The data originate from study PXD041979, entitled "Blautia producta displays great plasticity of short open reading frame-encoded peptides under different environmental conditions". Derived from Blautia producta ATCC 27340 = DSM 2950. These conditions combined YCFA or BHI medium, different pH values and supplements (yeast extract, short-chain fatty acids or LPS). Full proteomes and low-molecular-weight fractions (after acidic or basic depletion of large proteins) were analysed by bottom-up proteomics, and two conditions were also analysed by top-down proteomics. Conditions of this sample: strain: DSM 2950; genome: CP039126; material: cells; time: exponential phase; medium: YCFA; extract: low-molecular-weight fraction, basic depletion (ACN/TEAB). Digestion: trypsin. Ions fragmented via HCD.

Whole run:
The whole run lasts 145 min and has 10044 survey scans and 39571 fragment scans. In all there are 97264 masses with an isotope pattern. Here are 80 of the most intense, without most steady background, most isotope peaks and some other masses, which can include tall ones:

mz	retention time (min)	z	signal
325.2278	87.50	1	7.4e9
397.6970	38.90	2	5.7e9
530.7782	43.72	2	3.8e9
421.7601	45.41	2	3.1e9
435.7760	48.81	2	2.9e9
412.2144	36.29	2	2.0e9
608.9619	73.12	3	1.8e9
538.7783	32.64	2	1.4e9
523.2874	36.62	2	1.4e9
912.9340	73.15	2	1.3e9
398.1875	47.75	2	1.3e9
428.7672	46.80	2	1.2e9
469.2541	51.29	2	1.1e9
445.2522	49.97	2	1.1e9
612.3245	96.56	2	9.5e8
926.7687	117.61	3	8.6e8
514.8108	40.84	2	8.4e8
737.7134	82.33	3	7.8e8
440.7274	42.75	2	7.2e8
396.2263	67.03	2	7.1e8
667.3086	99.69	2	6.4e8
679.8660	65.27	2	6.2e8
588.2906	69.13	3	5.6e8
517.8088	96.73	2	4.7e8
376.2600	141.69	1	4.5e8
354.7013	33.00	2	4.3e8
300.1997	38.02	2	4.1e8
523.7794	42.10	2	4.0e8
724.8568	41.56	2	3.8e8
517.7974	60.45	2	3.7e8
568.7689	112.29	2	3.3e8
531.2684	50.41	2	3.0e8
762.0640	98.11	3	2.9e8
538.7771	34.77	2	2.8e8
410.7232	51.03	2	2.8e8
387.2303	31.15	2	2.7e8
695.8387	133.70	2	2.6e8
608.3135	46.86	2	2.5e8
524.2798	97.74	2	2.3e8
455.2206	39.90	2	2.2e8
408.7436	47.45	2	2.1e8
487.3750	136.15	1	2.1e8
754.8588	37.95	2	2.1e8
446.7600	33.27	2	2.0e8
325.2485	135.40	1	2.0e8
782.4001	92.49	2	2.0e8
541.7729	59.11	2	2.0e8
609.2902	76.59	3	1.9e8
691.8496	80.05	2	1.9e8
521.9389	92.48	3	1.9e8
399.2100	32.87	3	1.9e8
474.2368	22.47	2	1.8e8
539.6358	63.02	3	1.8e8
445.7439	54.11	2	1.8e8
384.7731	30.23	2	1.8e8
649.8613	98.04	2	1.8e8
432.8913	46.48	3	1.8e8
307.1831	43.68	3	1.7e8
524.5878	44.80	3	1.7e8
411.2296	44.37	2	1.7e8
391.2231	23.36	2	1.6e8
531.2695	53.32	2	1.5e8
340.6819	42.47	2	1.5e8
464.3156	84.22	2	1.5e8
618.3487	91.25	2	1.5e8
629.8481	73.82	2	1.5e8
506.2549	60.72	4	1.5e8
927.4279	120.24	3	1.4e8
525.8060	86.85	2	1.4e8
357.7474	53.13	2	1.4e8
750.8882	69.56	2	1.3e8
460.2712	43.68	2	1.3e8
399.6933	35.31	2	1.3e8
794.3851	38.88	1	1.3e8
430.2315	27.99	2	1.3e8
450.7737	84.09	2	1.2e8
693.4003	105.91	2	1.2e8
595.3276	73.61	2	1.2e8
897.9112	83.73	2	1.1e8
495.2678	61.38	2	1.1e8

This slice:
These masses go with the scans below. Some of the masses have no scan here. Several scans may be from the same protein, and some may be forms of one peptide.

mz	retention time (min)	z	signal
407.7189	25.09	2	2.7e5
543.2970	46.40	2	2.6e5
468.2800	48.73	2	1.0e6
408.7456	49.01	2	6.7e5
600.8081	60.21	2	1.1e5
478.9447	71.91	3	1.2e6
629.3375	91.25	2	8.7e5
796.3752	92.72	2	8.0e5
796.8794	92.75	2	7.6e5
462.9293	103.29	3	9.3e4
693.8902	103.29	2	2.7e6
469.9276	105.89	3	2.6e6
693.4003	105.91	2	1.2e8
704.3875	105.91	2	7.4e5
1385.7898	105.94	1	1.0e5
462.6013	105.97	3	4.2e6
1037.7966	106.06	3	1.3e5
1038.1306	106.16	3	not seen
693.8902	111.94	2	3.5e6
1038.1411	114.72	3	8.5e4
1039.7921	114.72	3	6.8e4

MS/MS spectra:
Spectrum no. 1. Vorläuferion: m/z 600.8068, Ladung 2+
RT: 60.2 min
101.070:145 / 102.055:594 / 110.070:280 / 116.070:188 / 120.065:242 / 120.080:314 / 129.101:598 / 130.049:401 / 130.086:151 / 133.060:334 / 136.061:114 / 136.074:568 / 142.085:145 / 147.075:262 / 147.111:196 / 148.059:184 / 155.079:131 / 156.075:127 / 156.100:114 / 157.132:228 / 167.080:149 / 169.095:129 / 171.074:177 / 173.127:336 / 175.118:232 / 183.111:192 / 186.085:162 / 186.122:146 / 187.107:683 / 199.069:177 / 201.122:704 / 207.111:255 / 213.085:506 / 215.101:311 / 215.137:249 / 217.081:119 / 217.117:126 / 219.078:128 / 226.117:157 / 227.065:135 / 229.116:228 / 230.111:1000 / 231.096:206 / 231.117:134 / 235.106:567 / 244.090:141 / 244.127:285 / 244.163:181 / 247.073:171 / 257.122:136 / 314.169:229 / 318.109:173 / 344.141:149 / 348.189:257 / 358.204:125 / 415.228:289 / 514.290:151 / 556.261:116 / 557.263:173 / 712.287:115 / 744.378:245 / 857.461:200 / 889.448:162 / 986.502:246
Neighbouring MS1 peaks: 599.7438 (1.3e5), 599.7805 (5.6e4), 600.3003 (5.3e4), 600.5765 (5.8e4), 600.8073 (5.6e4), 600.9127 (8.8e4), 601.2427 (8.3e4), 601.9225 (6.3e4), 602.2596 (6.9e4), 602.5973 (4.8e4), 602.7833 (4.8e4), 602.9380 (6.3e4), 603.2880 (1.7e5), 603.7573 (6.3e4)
Fragment ions: y1+ +K (147.11), y3+ +PN (358.20), y4+ +G (415.23), y5+ +V (514.29), y7+ +TE (744.38), y8+ +L (857.46), y9+ +E (986.50), b2+ +DV (215.10), b3+ +E (344.14), y1-H2O+ (129.10), y1-NH3+ (130.09), y2-NH3+ (244.13), a2+ (187.11), imm(E) (102.06)
Interpretation: DVELTEVGPNK, probability 99%

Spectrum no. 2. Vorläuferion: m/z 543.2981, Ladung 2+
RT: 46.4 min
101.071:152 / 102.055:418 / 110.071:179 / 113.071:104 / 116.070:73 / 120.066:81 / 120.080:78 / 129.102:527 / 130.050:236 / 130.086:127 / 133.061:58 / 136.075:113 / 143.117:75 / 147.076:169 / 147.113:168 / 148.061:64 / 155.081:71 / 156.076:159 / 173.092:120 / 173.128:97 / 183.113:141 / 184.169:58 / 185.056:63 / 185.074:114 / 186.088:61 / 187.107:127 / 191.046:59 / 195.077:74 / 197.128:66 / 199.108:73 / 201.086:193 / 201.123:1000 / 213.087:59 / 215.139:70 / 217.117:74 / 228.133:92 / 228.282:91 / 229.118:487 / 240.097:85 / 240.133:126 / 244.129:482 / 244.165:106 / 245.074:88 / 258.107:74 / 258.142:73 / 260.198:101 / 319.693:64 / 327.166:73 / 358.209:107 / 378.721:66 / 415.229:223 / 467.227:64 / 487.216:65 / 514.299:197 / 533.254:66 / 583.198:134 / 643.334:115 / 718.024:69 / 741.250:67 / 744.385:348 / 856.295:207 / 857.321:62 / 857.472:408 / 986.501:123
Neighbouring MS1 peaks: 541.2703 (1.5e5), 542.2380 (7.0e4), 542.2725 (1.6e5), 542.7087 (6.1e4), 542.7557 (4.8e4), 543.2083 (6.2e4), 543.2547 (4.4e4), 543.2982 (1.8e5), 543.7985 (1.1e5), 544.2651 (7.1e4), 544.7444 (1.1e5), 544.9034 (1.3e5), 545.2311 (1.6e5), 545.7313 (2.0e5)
Compared with scan 1, this peptide measures about 115.02 Da lighter. Shared peaks include scan 1's y1+, y3+, y4+, y5+, y7+, y8+ and y9+. Shifted by that mass: that scan's b3+ to 229.12 (b2+ here).
Fragment ions: y1+ +K (147.11), y3+ +PN (358.21), y4+ +G (415.23), y5+ +V (514.30), y6+ +E (643.33), y7+ +T (744.39), y8+ +L (857.47), y9+ +E (986.50), b2+ +VE (229.12), y1-H2O+ (129.10), y1-NH3+ (130.09), y2-NH3+ (244.13), a2+ (201.12), imm(E) (102.06)
Interpretation: VELTEVGPNK, probability 99%

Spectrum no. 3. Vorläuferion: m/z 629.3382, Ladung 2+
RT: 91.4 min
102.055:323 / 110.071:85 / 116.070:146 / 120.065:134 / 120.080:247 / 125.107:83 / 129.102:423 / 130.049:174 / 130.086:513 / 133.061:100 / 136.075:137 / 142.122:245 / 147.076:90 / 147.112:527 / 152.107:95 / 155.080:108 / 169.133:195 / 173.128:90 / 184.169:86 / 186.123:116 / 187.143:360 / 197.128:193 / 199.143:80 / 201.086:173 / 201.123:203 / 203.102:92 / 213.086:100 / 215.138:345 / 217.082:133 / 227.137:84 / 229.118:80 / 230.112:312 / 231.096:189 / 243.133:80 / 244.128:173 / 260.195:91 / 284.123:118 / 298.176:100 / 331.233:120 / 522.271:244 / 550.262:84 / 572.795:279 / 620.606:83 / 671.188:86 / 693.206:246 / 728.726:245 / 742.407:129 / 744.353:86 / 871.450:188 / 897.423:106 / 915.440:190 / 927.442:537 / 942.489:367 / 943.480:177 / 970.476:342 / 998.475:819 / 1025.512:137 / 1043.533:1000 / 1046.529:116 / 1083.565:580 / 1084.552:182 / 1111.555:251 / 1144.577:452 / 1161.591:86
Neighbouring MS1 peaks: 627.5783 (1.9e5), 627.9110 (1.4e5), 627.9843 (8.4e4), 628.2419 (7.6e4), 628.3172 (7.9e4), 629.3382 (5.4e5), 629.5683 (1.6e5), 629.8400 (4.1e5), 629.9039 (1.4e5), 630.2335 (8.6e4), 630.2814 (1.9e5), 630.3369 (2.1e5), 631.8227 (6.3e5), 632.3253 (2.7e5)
Fragment ions: y1+ +K (147.11), y2+ +I (260.20), y3+ +A (331.23), y5++ +IE[Cation:Na] (298.18), y6+ +F (742.41), y7+ +E (871.45), y8+ +A (942.49), y9+ +T (1043.53), y9++ (522.27), y10+ +T (1144.58), y10++ (572.80), b2+ +LT (215.14), b8+ (927.44), b9+ +A (998.48), b10+ +I (1111.56), y1-H2O+ (129.10), y1-NH3+ (130.09), y9-H2O+ (1025.51), b2-H2O+ (197.13), a2+ (187.14), a9+ (970.48), a10+ (1083.57), internal AE (201.09), internal TT (203.10), imm(E) (102.06), imm(F) (120.08)
Interpretation: LTTAEFIEAIK with a sodium ion in place of a proton (+21.982 Da); the site is not settled, probability 90%

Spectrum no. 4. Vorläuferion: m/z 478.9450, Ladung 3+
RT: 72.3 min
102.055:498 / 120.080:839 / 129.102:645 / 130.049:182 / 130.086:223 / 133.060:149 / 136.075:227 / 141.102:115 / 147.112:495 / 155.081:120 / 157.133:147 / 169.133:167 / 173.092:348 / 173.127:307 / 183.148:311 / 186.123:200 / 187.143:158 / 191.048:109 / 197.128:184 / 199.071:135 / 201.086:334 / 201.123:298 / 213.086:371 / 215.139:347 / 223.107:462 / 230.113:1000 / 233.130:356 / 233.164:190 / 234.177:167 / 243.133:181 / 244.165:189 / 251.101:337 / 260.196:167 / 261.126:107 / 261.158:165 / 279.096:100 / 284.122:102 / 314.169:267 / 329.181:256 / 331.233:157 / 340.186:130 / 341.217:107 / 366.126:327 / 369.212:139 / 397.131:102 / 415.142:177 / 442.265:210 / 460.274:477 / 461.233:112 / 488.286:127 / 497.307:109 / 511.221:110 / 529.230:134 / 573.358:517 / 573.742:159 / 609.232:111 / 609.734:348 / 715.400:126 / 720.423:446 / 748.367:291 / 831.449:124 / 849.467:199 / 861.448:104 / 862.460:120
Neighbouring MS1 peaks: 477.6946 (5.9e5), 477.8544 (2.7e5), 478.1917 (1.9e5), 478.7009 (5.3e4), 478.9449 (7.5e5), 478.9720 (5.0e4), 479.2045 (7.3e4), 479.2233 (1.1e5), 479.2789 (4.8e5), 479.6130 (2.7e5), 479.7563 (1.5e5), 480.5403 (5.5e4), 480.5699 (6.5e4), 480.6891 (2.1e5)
Relative to scan 3, this peptide measures about 177.15 Da heavier. The peaks in common include that scan's y1+, y2+ and y3+.
Fragment ions: y1+ +K (147.11), y2+ +I (260.20), y3+ +A (331.23), y4+ +E (460.27), y5+ +I (573.36), y6+ +F (720.42), y7+ +E (849.47), b7+ (715.40), b8+ +F (862.46), y1-H2O+ (129.10), y1-NH3+ (130.09), y4-H2O+ (442.27), b5-H2O+ (497.31), internal IEA (314.17), imm(E) (102.06), imm(F) (120.08)
Interpretation: AKLTTAEFIEAIK, probability 99%

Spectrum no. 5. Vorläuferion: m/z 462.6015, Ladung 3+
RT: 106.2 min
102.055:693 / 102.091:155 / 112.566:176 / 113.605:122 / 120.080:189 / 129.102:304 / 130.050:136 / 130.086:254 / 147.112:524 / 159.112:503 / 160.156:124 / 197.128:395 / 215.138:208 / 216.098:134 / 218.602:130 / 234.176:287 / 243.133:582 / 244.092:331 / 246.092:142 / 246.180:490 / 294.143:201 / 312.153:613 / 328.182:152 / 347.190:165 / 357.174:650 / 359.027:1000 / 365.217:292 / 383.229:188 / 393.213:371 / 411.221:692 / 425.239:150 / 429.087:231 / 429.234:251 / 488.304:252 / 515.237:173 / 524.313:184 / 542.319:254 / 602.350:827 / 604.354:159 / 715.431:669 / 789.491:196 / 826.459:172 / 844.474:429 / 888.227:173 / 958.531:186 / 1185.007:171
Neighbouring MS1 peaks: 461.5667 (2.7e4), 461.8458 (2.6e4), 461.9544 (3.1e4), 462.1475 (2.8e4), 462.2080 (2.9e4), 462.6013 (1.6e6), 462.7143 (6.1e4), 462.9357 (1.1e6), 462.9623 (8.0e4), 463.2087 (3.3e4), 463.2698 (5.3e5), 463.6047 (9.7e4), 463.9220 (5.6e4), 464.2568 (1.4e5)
Fragment ions: y1+ +K (147.11), y2+ +V (246.18), y4+ +EL (488.30), y5+ +N (602.35), y6+ +L (715.43), y7+ +E (844.47), b2+ +EL (243.13), b4+ +SV (429.23), b5+ +L (542.32), y1-H2O+ (129.10), y1-NH3+ (130.09), y7-H2O+ (826.46), b3-H2O+ (312.15), b4-H2O+ (411.22), b5-H2O+ (524.31), a1+ (102.06), a2+ (215.14), internal NE-CO (216.10), internal NE (244.09), internal ELN (357.17)
Interpretation: ELSVLELNELVK, probability 99%

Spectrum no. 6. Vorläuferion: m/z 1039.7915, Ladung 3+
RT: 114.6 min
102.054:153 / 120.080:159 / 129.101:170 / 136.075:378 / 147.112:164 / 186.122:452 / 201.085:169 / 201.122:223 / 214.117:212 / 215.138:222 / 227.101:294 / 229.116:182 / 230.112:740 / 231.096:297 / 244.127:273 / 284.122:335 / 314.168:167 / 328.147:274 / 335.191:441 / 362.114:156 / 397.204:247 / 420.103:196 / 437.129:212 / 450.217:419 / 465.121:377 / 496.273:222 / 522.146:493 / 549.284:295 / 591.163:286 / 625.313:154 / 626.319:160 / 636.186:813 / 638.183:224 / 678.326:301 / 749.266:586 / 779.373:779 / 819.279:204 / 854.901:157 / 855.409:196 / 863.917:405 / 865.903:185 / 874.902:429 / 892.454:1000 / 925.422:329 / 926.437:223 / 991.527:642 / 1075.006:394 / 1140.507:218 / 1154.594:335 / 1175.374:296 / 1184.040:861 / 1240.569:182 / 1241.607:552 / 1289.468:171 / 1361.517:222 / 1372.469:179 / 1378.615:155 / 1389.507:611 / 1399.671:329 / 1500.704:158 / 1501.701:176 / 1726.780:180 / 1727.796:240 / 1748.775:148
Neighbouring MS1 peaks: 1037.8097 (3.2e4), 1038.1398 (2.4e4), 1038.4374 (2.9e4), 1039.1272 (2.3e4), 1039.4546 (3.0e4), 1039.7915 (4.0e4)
Fragment ions: y1+ +K (147.11), y3+ +TS (335.19), y4+ +D (450.22), y5+ +V (549.28), y6+ +E (678.33), y7+ +T (779.37), y8+ +L (892.45), y9+ +V (991.53), y9++ (496.27), y10+ +Y (1154.59), y11+ +S (1241.61), y13+ +GT (1399.67), y16++ +PE[+21.9819]T (874.90), y17++ +T (925.42), y20++ +GEI (1075.01), y21++ +M (1140.51), y22++ +S (1184.04), y23++ +I (1240.57), y1-H2O+ (129.10), y16-H2O++ (865.90), internal IS (201.12), internal IT (215.14), internal EV (229.12), internal TE (231.10), imm(E) (102.05), imm(Y) (136.08)
Interpretation: CPYCGNISMGEITPETGTSYVLTEVDTSK with a sodium ion in place of a proton (+21.982 Da); the site is not settled, probability 40%

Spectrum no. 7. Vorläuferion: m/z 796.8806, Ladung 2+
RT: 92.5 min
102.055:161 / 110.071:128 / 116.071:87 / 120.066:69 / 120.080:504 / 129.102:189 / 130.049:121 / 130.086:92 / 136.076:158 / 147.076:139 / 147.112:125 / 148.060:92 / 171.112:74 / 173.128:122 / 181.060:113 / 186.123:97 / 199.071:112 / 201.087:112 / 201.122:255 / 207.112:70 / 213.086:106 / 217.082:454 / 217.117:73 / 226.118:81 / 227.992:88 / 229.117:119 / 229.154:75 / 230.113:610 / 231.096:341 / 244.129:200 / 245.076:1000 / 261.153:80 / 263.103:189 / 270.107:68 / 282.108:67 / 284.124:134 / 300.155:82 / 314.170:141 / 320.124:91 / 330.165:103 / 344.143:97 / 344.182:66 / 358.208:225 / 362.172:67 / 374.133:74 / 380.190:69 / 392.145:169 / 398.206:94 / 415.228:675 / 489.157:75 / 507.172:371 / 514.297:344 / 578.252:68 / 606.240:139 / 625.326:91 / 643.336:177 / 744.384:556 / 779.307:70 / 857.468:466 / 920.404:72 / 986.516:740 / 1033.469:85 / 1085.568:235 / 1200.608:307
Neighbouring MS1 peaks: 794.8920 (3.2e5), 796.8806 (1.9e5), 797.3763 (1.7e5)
Fragment ions: y1+ +K (147.11), y2+ +N (261.15), y3+ +P (358.21), y4+ +G (415.23), y5+ +V (514.30), y6+ +E (643.34), y7+ +T (744.38), y8+ +L (857.47), y9+ +E (986.52), y10+ +V (1085.57), y11+ +D (1200.61), b2+ +DE (245.08), b3+ +F (392.15), b4+ +D (507.17), b5+ +V (606.24), y1-H2O+ (129.10), y1-NH3+ (130.09), y2-NH3+ (244.13), y4-NH3+ (398.21), y6-H2O+ (625.33), b3-H2O+ (374.13), b4-H2O+ (489.16), a2+ (217.08), internal VE-CO (201.12), internal TE-H2O (213.09), internal VE (229.12), internal TE (231.10), internal FD (263.10), internal TEV (330.17), internal DVE (344.14), internal ELT (344.18), internal FDV (362.17), imm(E) (102.06), imm(F) (120.08)
Interpretation: DEFDVELTEVGPNK via the M+1 peak, probability 99%

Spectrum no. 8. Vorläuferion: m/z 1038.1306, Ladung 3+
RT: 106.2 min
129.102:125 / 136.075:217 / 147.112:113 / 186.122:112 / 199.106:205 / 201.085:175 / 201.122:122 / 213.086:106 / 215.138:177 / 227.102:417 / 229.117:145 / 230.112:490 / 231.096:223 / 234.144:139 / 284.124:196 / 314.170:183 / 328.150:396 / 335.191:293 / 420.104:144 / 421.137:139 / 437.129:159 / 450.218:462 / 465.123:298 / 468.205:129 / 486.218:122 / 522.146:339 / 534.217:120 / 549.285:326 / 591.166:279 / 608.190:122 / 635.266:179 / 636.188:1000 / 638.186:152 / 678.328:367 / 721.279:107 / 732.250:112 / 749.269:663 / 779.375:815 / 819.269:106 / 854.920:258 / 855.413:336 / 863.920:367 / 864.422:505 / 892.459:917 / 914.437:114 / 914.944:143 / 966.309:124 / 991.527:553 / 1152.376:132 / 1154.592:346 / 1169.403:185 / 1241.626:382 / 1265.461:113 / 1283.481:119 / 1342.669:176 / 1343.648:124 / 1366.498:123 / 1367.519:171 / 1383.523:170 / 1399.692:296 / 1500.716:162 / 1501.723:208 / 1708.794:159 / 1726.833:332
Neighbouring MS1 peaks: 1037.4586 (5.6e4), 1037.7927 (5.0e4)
Fragment ions: y1+ +K (147.11), y2+ +S (234.14), y3+ +T (335.19), y4+ +D (450.22), y5+ +V (549.29), y6+ +E (678.33), y7+ +T (779.38), y8+ +L (892.46), y9+ +V (991.53), y10+ +Y (1154.59), y11+ +S (1241.63), y12+ +T (1342.67), y13+ +G (1399.69), y16+ +PET (1726.83), y16++ (863.92), y17++ +T (914.44), y1-H2O+ (129.10), y16-H2O++ (854.92), y16-NH3++ (855.41), internal TP (199.11), internal IS (201.12), internal ET-H2O (213.09), internal IT (215.14), internal PE (227.10), internal EV (229.12), internal ET (231.10), internal TPE (328.15), internal SM[+15.9949]GE (421.14), internal PETGT (486.22), imm(Y) (136.08), y16++ iso1 (864.42), y17++ iso1 (914.94)
Interpretation: CPYCGNISM[+15.9949]GEITPETGTSYVLTEVDTSK via the M+1 peak, probability 70%; else CPYCGN[+0.9840]ISM[+15.9949]GEITPETGTSYVLTEVDTSK, probability 15%

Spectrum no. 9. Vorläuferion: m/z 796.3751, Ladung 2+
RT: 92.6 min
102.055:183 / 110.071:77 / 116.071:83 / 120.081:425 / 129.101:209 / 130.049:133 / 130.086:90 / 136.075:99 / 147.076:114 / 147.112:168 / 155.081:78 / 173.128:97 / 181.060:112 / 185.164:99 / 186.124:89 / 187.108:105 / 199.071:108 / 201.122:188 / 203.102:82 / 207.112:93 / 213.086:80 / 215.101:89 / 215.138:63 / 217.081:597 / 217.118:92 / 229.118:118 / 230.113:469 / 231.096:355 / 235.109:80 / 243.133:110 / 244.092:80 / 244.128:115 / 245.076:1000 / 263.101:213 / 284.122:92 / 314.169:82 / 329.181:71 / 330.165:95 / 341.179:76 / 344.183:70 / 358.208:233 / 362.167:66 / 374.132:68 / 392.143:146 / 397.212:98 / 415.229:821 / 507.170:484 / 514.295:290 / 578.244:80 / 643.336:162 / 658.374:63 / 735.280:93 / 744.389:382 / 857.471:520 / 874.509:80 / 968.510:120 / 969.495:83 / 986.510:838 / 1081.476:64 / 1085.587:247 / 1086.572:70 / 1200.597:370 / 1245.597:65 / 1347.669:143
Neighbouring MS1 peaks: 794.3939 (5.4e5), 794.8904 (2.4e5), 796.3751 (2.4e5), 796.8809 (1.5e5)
Compared with scan 1, this peptide measures about 391.14 Da heavier. Shared peaks include that scan's y1+, y3+, y4+, y5+, y7+, y8+ and y9+. Shifted by that mass: scan 1's b3+ to 735.28 (b6+ here).
Fragment ions: y1+ +K (147.11), y3+ +PN (358.21), y4+ +G (415.23), y5+ +V (514.30), y6+ +E (643.34), y7+ +T (744.39), y8+ +L (857.47), y9+ +E (986.51), y10+ +V (1085.59), y11+ +D (1200.60), y12+ +F (1347.67), b2+ +DE (245.08), b3+ +F (392.14), b4+ +D (507.17), b6+ +VE (735.28), y1-H2O+ (129.10), y1-NH3+ (130.09), y2-NH3+ (244.13), y3-NH3+ (341.18), y9-H2O+ (968.51), y9-NH3+ (969.50), b3-H2O+ (374.13), a2+ (217.08), internal GP (155.08), internal DV-CO (187.11), internal VE-CO (201.12), internal TE-CO (203.10), internal TE-H2O (213.09), internal DV (215.10), internal LT (215.14), internal VE (229.12), internal TE (231.10), internal FD-CO (235.11), internal EL (243.13), internal FD (263.10), internal TEV (330.17), internal ELT (344.18), internal FDV (362.17), imm(E) (102.06), imm(F) (120.08)
Interpretation: DEFDVELTEVGPNK, probability 99%

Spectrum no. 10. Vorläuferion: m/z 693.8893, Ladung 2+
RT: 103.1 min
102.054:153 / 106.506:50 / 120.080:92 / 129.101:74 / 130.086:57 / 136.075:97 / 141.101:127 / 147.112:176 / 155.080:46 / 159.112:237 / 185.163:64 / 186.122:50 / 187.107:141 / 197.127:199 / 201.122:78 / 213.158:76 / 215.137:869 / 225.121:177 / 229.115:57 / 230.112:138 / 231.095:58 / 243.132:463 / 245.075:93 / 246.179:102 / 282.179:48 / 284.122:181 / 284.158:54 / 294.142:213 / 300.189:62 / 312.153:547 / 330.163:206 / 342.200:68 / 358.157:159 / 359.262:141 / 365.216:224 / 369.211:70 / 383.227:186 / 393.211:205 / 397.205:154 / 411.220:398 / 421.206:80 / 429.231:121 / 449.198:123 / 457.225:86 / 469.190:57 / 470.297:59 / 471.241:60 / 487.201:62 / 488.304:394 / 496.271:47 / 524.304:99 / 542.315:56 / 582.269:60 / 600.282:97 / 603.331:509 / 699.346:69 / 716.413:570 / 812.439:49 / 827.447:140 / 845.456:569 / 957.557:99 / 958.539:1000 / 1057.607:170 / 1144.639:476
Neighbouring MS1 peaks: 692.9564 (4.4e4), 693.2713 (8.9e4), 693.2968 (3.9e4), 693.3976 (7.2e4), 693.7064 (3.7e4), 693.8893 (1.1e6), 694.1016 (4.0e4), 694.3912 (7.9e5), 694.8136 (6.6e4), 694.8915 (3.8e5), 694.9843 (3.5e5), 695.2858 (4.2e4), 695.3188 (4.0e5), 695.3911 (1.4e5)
Compared with scan 5, the neutral mass is about 0.98 Da heavier. Shared peaks include scan 5's b2+, b4+, b5+, y1+, y2+ and y4+. Shifted by that mass: that scan's y5+ to 603.33, y6+ to 716.41, y7+ to 845.46.
Fragment ions: y1+ +K (147.11), y2+ +V (246.18), y3+ +L (359.26), y4+ +E (488.30), y5+ +N[Deamidated] (603.33), y6+ +L (716.41), y7+ +E (845.46), y8+ +L (958.54), y9+ +V (1057.61), y10+ +S (1144.64), b2+ +EL (243.13), b3+ +S (330.16), b4+ +V (429.23), b5+ +L (542.32), y1-H2O+ (129.10), y1-NH3+ (130.09), y4-H2O+ (470.30), y7-H2O+ (827.45), b2-H2O+ (225.12), b3-H2O+ (312.15), b4-H2O+ (411.22), b5-H2O+ (524.30), a1+ (102.05), a2+ (215.14), internal SV-CO (159.11), internal VL-CO (185.16), internal SV (187.11), internal LS (201.12), internal VL (213.16), internal LN[Deamidated] (229.12), internal N[Deamidated]E (245.08), internal LSV-H2O (282.18), internal LSV (300.19), internal VLE (342.20), internal ELN[Deamidated] (358.16), internal N[Deamidated]ELV (457.23), internal LELN[Deamidated] (471.24), internal ELN[Deamidated]E (487.20)
Interpretation: ELSVLELN[Deamidated]ELVK, probability 99%

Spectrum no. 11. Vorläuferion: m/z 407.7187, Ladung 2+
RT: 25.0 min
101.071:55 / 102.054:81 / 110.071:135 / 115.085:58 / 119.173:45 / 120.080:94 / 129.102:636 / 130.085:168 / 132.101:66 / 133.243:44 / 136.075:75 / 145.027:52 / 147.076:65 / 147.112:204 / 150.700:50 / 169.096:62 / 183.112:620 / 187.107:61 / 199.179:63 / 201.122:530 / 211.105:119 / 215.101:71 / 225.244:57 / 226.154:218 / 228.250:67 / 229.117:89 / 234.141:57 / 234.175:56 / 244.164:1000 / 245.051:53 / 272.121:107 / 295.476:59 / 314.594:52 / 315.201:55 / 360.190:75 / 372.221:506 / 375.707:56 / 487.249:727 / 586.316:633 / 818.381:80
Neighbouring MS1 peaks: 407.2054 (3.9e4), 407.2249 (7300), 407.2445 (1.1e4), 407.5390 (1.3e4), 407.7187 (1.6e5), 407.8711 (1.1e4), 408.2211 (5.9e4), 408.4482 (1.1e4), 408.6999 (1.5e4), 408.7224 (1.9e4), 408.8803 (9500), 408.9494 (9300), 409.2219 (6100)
Fragment ions: y1+ +K (147.11), y2+ +P (244.16), y3+ +A (315.20), y4+ +G (372.22), y5+ +D (487.25), y6+ +V (586.32), b2+ +EV (229.12), y1-H2O+ (129.10), y1-NH3+ (130.09), y2-H2O+ (226.15), b2-H2O+ (211.11), a1+ (102.05), a2+ (201.12), internal AP (169.10), internal VD-CO (187.11), internal VD (215.10), internal VDG (272.12)
Interpretation: EVVDGAPK, probability 99%

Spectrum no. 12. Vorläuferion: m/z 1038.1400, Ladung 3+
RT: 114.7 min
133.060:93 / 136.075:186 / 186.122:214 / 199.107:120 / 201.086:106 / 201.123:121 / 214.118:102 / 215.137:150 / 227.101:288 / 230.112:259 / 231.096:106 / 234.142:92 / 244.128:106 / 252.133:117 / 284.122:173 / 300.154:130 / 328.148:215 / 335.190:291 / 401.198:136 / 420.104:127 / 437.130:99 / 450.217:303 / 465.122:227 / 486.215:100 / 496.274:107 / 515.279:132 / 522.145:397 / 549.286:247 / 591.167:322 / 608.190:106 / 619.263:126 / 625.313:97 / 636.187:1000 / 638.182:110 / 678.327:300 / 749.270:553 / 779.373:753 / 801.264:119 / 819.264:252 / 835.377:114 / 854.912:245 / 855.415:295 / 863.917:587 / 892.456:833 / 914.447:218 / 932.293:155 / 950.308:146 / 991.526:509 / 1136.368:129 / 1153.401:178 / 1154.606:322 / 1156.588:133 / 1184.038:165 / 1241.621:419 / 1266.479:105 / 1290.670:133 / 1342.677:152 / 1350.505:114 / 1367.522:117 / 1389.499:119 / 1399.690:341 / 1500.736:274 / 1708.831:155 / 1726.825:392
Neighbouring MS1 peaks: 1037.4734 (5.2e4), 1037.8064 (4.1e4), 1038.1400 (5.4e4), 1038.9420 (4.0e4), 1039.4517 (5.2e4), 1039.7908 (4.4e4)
Fragment ions: y2+ +SK (234.14), y3+ +T (335.19), y4+ +D (450.22), y5+ +V (549.29), y6+ +E (678.33), y7+ +T (779.37), y8+ +L (892.46), y9+ +V (991.53), y9++ (496.27), y11+ +SY (1241.62), y12+ +T (1342.68), y13+ +G (1399.69), y14+ +T (1500.74), y16+ +PE (1726.83), y16++ (863.92), y17++ +T (914.45), y16-H2O+ (1708.83), y16-H2O++ (854.91), y16-NH3++ (855.42), b11-H2O+ (1153.40), b12-H2O+ (1266.48), b13-H2O+ (1367.52), internal TP (199.11), internal IS (201.12), internal IT (215.14), internal PE (227.10), internal ET (231.10), internal GEI (300.15), internal TPE (328.15), internal PETGT (486.22), imm(Y) (136.08)
Interpretation: CPYCGNISM[+15.9949]GEITPETGTSYVLTEVDTSK via the M+1 peak, probability 85%

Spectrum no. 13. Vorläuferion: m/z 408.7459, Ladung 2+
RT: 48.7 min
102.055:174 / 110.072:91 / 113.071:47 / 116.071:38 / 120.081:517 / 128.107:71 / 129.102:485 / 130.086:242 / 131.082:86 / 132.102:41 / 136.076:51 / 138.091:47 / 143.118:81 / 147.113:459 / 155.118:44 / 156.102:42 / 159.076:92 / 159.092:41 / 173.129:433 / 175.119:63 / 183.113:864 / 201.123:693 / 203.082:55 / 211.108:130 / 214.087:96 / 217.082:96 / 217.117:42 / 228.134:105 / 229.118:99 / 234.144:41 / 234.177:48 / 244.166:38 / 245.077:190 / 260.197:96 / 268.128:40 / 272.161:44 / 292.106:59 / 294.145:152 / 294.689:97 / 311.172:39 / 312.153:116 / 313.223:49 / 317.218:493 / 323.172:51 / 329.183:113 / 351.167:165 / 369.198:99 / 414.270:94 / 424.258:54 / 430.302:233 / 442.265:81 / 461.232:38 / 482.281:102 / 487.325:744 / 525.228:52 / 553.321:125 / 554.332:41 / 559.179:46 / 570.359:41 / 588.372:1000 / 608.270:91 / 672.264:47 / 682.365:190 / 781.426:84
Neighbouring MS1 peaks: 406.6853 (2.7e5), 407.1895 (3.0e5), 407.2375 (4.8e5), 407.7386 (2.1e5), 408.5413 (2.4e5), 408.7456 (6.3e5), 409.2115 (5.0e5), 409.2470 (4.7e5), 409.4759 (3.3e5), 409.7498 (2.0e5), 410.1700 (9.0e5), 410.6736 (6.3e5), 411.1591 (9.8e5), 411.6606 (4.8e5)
Fragment ions: y1+ +K (147.11), y2+ +L (260.20), y3+ +G (317.22), y4+ +L (430.30), y5+ +G (487.33), y5++ (244.17), y6+ +T (588.37), y6++ (294.69), b2+ +EV (229.12), y1-H2O+ (129.10), y1-NH3+ (130.09), y6-H2O+ (570.36), b2-H2O+ (211.11), b3-H2O+ (312.15), a1+ (102.06), a2+ (201.12), internal TG-CO (131.08), internal TG (159.08), internal GLG (228.13), internal TGL (272.16), internal TGLG (329.18)
Interpretation: EVTGLGLK, probability 99%
Probably co-isolated: SLDEVEAIGHR [z=3] - y1+ (175.12), y3+ (369.20), y4+ (482.28), y5+ (553.32), y6+ (682.37), y7+ (781.43)

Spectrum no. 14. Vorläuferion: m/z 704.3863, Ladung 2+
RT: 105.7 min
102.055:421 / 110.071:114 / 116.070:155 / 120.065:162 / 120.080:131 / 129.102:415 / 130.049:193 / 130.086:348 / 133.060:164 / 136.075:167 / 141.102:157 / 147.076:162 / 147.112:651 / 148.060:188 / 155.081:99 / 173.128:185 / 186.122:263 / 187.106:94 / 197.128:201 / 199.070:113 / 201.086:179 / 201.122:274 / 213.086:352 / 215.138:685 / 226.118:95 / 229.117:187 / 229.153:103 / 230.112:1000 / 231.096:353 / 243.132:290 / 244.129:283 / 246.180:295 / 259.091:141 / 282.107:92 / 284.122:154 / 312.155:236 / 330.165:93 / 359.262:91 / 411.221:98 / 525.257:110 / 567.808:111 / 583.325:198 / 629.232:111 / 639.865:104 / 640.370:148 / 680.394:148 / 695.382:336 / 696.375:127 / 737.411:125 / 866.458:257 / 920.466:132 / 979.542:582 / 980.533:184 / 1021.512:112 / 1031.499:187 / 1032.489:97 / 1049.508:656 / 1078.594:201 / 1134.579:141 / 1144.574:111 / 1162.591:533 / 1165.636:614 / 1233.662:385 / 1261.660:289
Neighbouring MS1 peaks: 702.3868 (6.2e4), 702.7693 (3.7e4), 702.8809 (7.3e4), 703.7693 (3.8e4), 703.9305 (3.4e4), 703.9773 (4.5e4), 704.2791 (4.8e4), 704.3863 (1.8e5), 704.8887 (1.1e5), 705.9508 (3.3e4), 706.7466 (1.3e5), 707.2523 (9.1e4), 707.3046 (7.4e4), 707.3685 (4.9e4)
Compared with scan 5, this peptide measures about 21.98 Da heavier. Shared peaks include that scan's b2+, y1+ and y2+. Shifted by that mass: that scan's y7+ to 866.46.
Fragment ions: y1+ +K (147.11), y2+ +V (246.18), y3+ +L (359.26), y7+ (866.46), y8+ +L (979.54), y10+ +SV (1165.64), y10++ (583.33), y11++ +L (639.87), b2+ +EL (243.13), b3+ +S (330.17), b8+ (920.47), b9+ +E (1049.51), b10+ +L (1162.59), b11+ +V (1261.66), y1-H2O+ (129.10), y1-NH3+ (130.09), y2-NH3+ (229.15), b3-H2O+ (312.16), b4-H2O+ (411.22), b9-H2O+ (1031.50), b9-NH3+ (1032.49), b10-H2O+ (1144.57), a1+ (102.06), a2+ (215.14), a9+ (1021.51), a11+ (1233.66), parent-H2O++ (695.38), internal LS-CO (173.13), internal SV (187.11), internal LS (201.12), y11++ iso1 (640.37)
Interpretation: ELSVLELNELVK + a sodium ion in place of a proton (+21.982 Da) (site open), probability 90%

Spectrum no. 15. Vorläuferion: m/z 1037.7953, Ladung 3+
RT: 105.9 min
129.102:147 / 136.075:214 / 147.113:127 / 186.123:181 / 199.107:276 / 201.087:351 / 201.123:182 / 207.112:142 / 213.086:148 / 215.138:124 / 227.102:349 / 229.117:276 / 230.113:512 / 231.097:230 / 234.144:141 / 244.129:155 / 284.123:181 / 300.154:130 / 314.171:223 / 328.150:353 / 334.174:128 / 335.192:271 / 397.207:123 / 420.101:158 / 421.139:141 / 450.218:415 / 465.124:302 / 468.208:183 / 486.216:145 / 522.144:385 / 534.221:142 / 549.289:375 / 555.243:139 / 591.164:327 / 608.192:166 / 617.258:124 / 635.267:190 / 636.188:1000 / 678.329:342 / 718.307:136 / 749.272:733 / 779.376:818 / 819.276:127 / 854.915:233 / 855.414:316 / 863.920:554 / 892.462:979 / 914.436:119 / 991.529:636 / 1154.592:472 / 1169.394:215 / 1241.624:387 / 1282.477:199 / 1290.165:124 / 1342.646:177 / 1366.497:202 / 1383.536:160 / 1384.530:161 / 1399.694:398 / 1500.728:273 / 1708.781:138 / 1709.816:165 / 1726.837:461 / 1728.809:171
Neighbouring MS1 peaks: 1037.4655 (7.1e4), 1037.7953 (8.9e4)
Fragment ions: y1+ +K (147.11), y2+ +S (234.14), y3+ +T (335.19), y4+ +D (450.22), y5+ +V (549.29), y6+ +E (678.33), y7+ +T (779.38), y8+ +L (892.46), y9+ +V (991.53), y10+ +Y (1154.59), y11+ +S (1241.62), y13+ +GT (1399.69), y14+ +T (1500.73), y16+ +PE (1726.84), y16++ (863.92), y17++ +T (914.44), y1-H2O+ (129.10), y16-NH3+ (1709.82), y16-H2O++ (854.92), y16-NH3++ (855.41), internal TP (199.11), internal IS (201.12), internal ET-H2O (213.09), internal IT (215.14), internal PE (227.10), internal EV (229.12), internal ET (231.10), internal GEI (300.15), internal TPE (328.15), internal SM[+15.9949]GE (421.14), internal PETGT (486.22), imm(Y) (136.08)
Interpretation: CPYCGNISM[+15.9949]GEITPETGTSYVLTEVDTSK, probability 85%

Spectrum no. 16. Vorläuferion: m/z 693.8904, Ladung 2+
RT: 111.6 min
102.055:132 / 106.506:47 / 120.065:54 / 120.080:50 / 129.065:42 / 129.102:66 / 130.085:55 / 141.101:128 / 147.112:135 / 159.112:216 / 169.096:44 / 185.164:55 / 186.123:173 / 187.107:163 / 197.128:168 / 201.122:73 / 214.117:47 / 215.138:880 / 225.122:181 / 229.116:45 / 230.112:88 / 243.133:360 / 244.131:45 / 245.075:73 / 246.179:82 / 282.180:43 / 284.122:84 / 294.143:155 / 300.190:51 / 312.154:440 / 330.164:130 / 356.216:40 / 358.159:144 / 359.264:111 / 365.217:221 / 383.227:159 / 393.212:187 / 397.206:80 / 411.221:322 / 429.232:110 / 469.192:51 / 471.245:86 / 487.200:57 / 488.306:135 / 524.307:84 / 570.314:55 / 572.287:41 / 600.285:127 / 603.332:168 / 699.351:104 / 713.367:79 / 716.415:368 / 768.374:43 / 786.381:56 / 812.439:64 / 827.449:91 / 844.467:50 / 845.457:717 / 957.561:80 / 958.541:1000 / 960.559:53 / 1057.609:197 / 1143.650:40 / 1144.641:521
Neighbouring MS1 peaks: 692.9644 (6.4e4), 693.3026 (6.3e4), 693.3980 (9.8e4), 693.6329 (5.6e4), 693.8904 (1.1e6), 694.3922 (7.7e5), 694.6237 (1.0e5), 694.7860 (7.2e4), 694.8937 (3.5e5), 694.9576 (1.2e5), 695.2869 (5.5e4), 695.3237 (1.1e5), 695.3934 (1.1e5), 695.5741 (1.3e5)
The same precursor as scan 10, but 9 min later. The peaks in common include scan 10's y3+, y4+, y5+, y6+, y7+, y8+, y9+ and y10+.
Fragment ions: y1+ +K (147.11), y2+ +V (246.18), y3+ +L (359.26), y4+ +E (488.31), y5+ +N[Deamidated] (603.33), y6+ +L (716.42), y7+ +E (845.46), y8+ +L (958.54), y9+ +V (1057.61), y10+ +S (1144.64), b2+ +EL (243.13), b3+ +S (330.16), b4+ +V (429.23), y1-H2O+ (129.10), y1-NH3+ (130.09), y7-H2O+ (827.45), b2-H2O+ (225.12), b3-H2O+ (312.15), b4-H2O+ (411.22), b5-H2O+ (524.31), a1+ (102.06), a2+ (215.14), internal SV-CO (159.11), internal SV-H2O (169.10), internal SV (187.11), internal LS (201.12), internal LN[Deamidated] (229.12), internal N[Deamidated]E (245.08), internal LSV-H2O (282.18), internal LSV (300.19), internal LEL (356.22), internal ELN[Deamidated] (358.16), internal LELN[Deamidated] (471.25), internal ELN[Deamidated]E (487.20)
Interpretation: ELSVLELN[Deamidated]ELVK, probability 99%

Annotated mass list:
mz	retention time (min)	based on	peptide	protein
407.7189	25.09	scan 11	EVVDGAPK	rplL
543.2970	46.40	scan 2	VELTEVGPNK	rplL
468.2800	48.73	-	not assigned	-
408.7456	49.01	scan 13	EVTGLGLK	rplL
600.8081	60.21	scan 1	DVELTEVGPNK	rplL
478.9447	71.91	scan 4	AKLTTAEFIEAIK	rplL
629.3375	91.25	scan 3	LTTAEFIEAIK and a sodium ion in place of a proton (+21.982 Da), position not fixed by the fragments	rplL
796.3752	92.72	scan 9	DEFDVELTEVGPNK	rplL
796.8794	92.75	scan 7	DEFDVELTEVGPNK via the M+1 peak	rplL
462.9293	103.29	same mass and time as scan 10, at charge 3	ELSVLELN[Deamidated]ELVK	rplL
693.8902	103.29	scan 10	ELSVLELN[Deamidated]ELVK	rplL
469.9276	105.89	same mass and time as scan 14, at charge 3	ELSVLELNELVK + a sodium ion in place of a proton (+21.982 Da) (site open)	rplL
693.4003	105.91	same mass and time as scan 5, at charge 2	ELSVLELNELVK	rplL
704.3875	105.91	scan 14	ELSVLELNELVK with a sodium ion in place of a proton (+21.982 Da); the site is not settled	rplL
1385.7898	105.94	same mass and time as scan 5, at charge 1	ELSVLELNELVK	rplL
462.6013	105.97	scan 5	ELSVLELNELVK	rplL
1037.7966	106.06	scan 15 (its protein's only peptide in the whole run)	CPYCGNISM[+15.9949]GEITPETGTSYVLTEVDTSK	Uncharacterized protein (A0ABX6JDQ8) (rests on one peptide)
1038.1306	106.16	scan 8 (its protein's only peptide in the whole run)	CPYCGNISM[+15.9949]GEITPETGTSYVLTEVDTSK via the M+1 peak (uncertain)	Uncharacterized protein (A0ABX6JDQ8) (rests on one peptide)
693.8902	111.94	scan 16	ELSVLELN[Deamidated]ELVK	rplL
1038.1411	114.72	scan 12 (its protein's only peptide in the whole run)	CPYCGNISM[+15.9949]GEITPETGTSYVLTEVDTSK via the M+1 peak	Uncharacterized protein (A0ABX6JDQ8) (rests on one peptide)
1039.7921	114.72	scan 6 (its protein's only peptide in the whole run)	CPYCGNISMGEITPETGTSYVLTEVDTSK with a sodium ion in place of a proton (+21.982 Da) (unlocalised) (only a guess)	Uncharacterized protein (A0ABX6JDQ8), if the peptide is right (rests on one peptide)

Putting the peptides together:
- Scans 1, 2, 3, 4, 5, 7, 9, 10, 11, 13, 14 and 16: 8 peptides of Large ribosomal subunit protein bL12 (rplL, A0ABX6JDT4). These scans cover residues 2-26, 56-69, 78-85 and 89-96 of its 124 residues.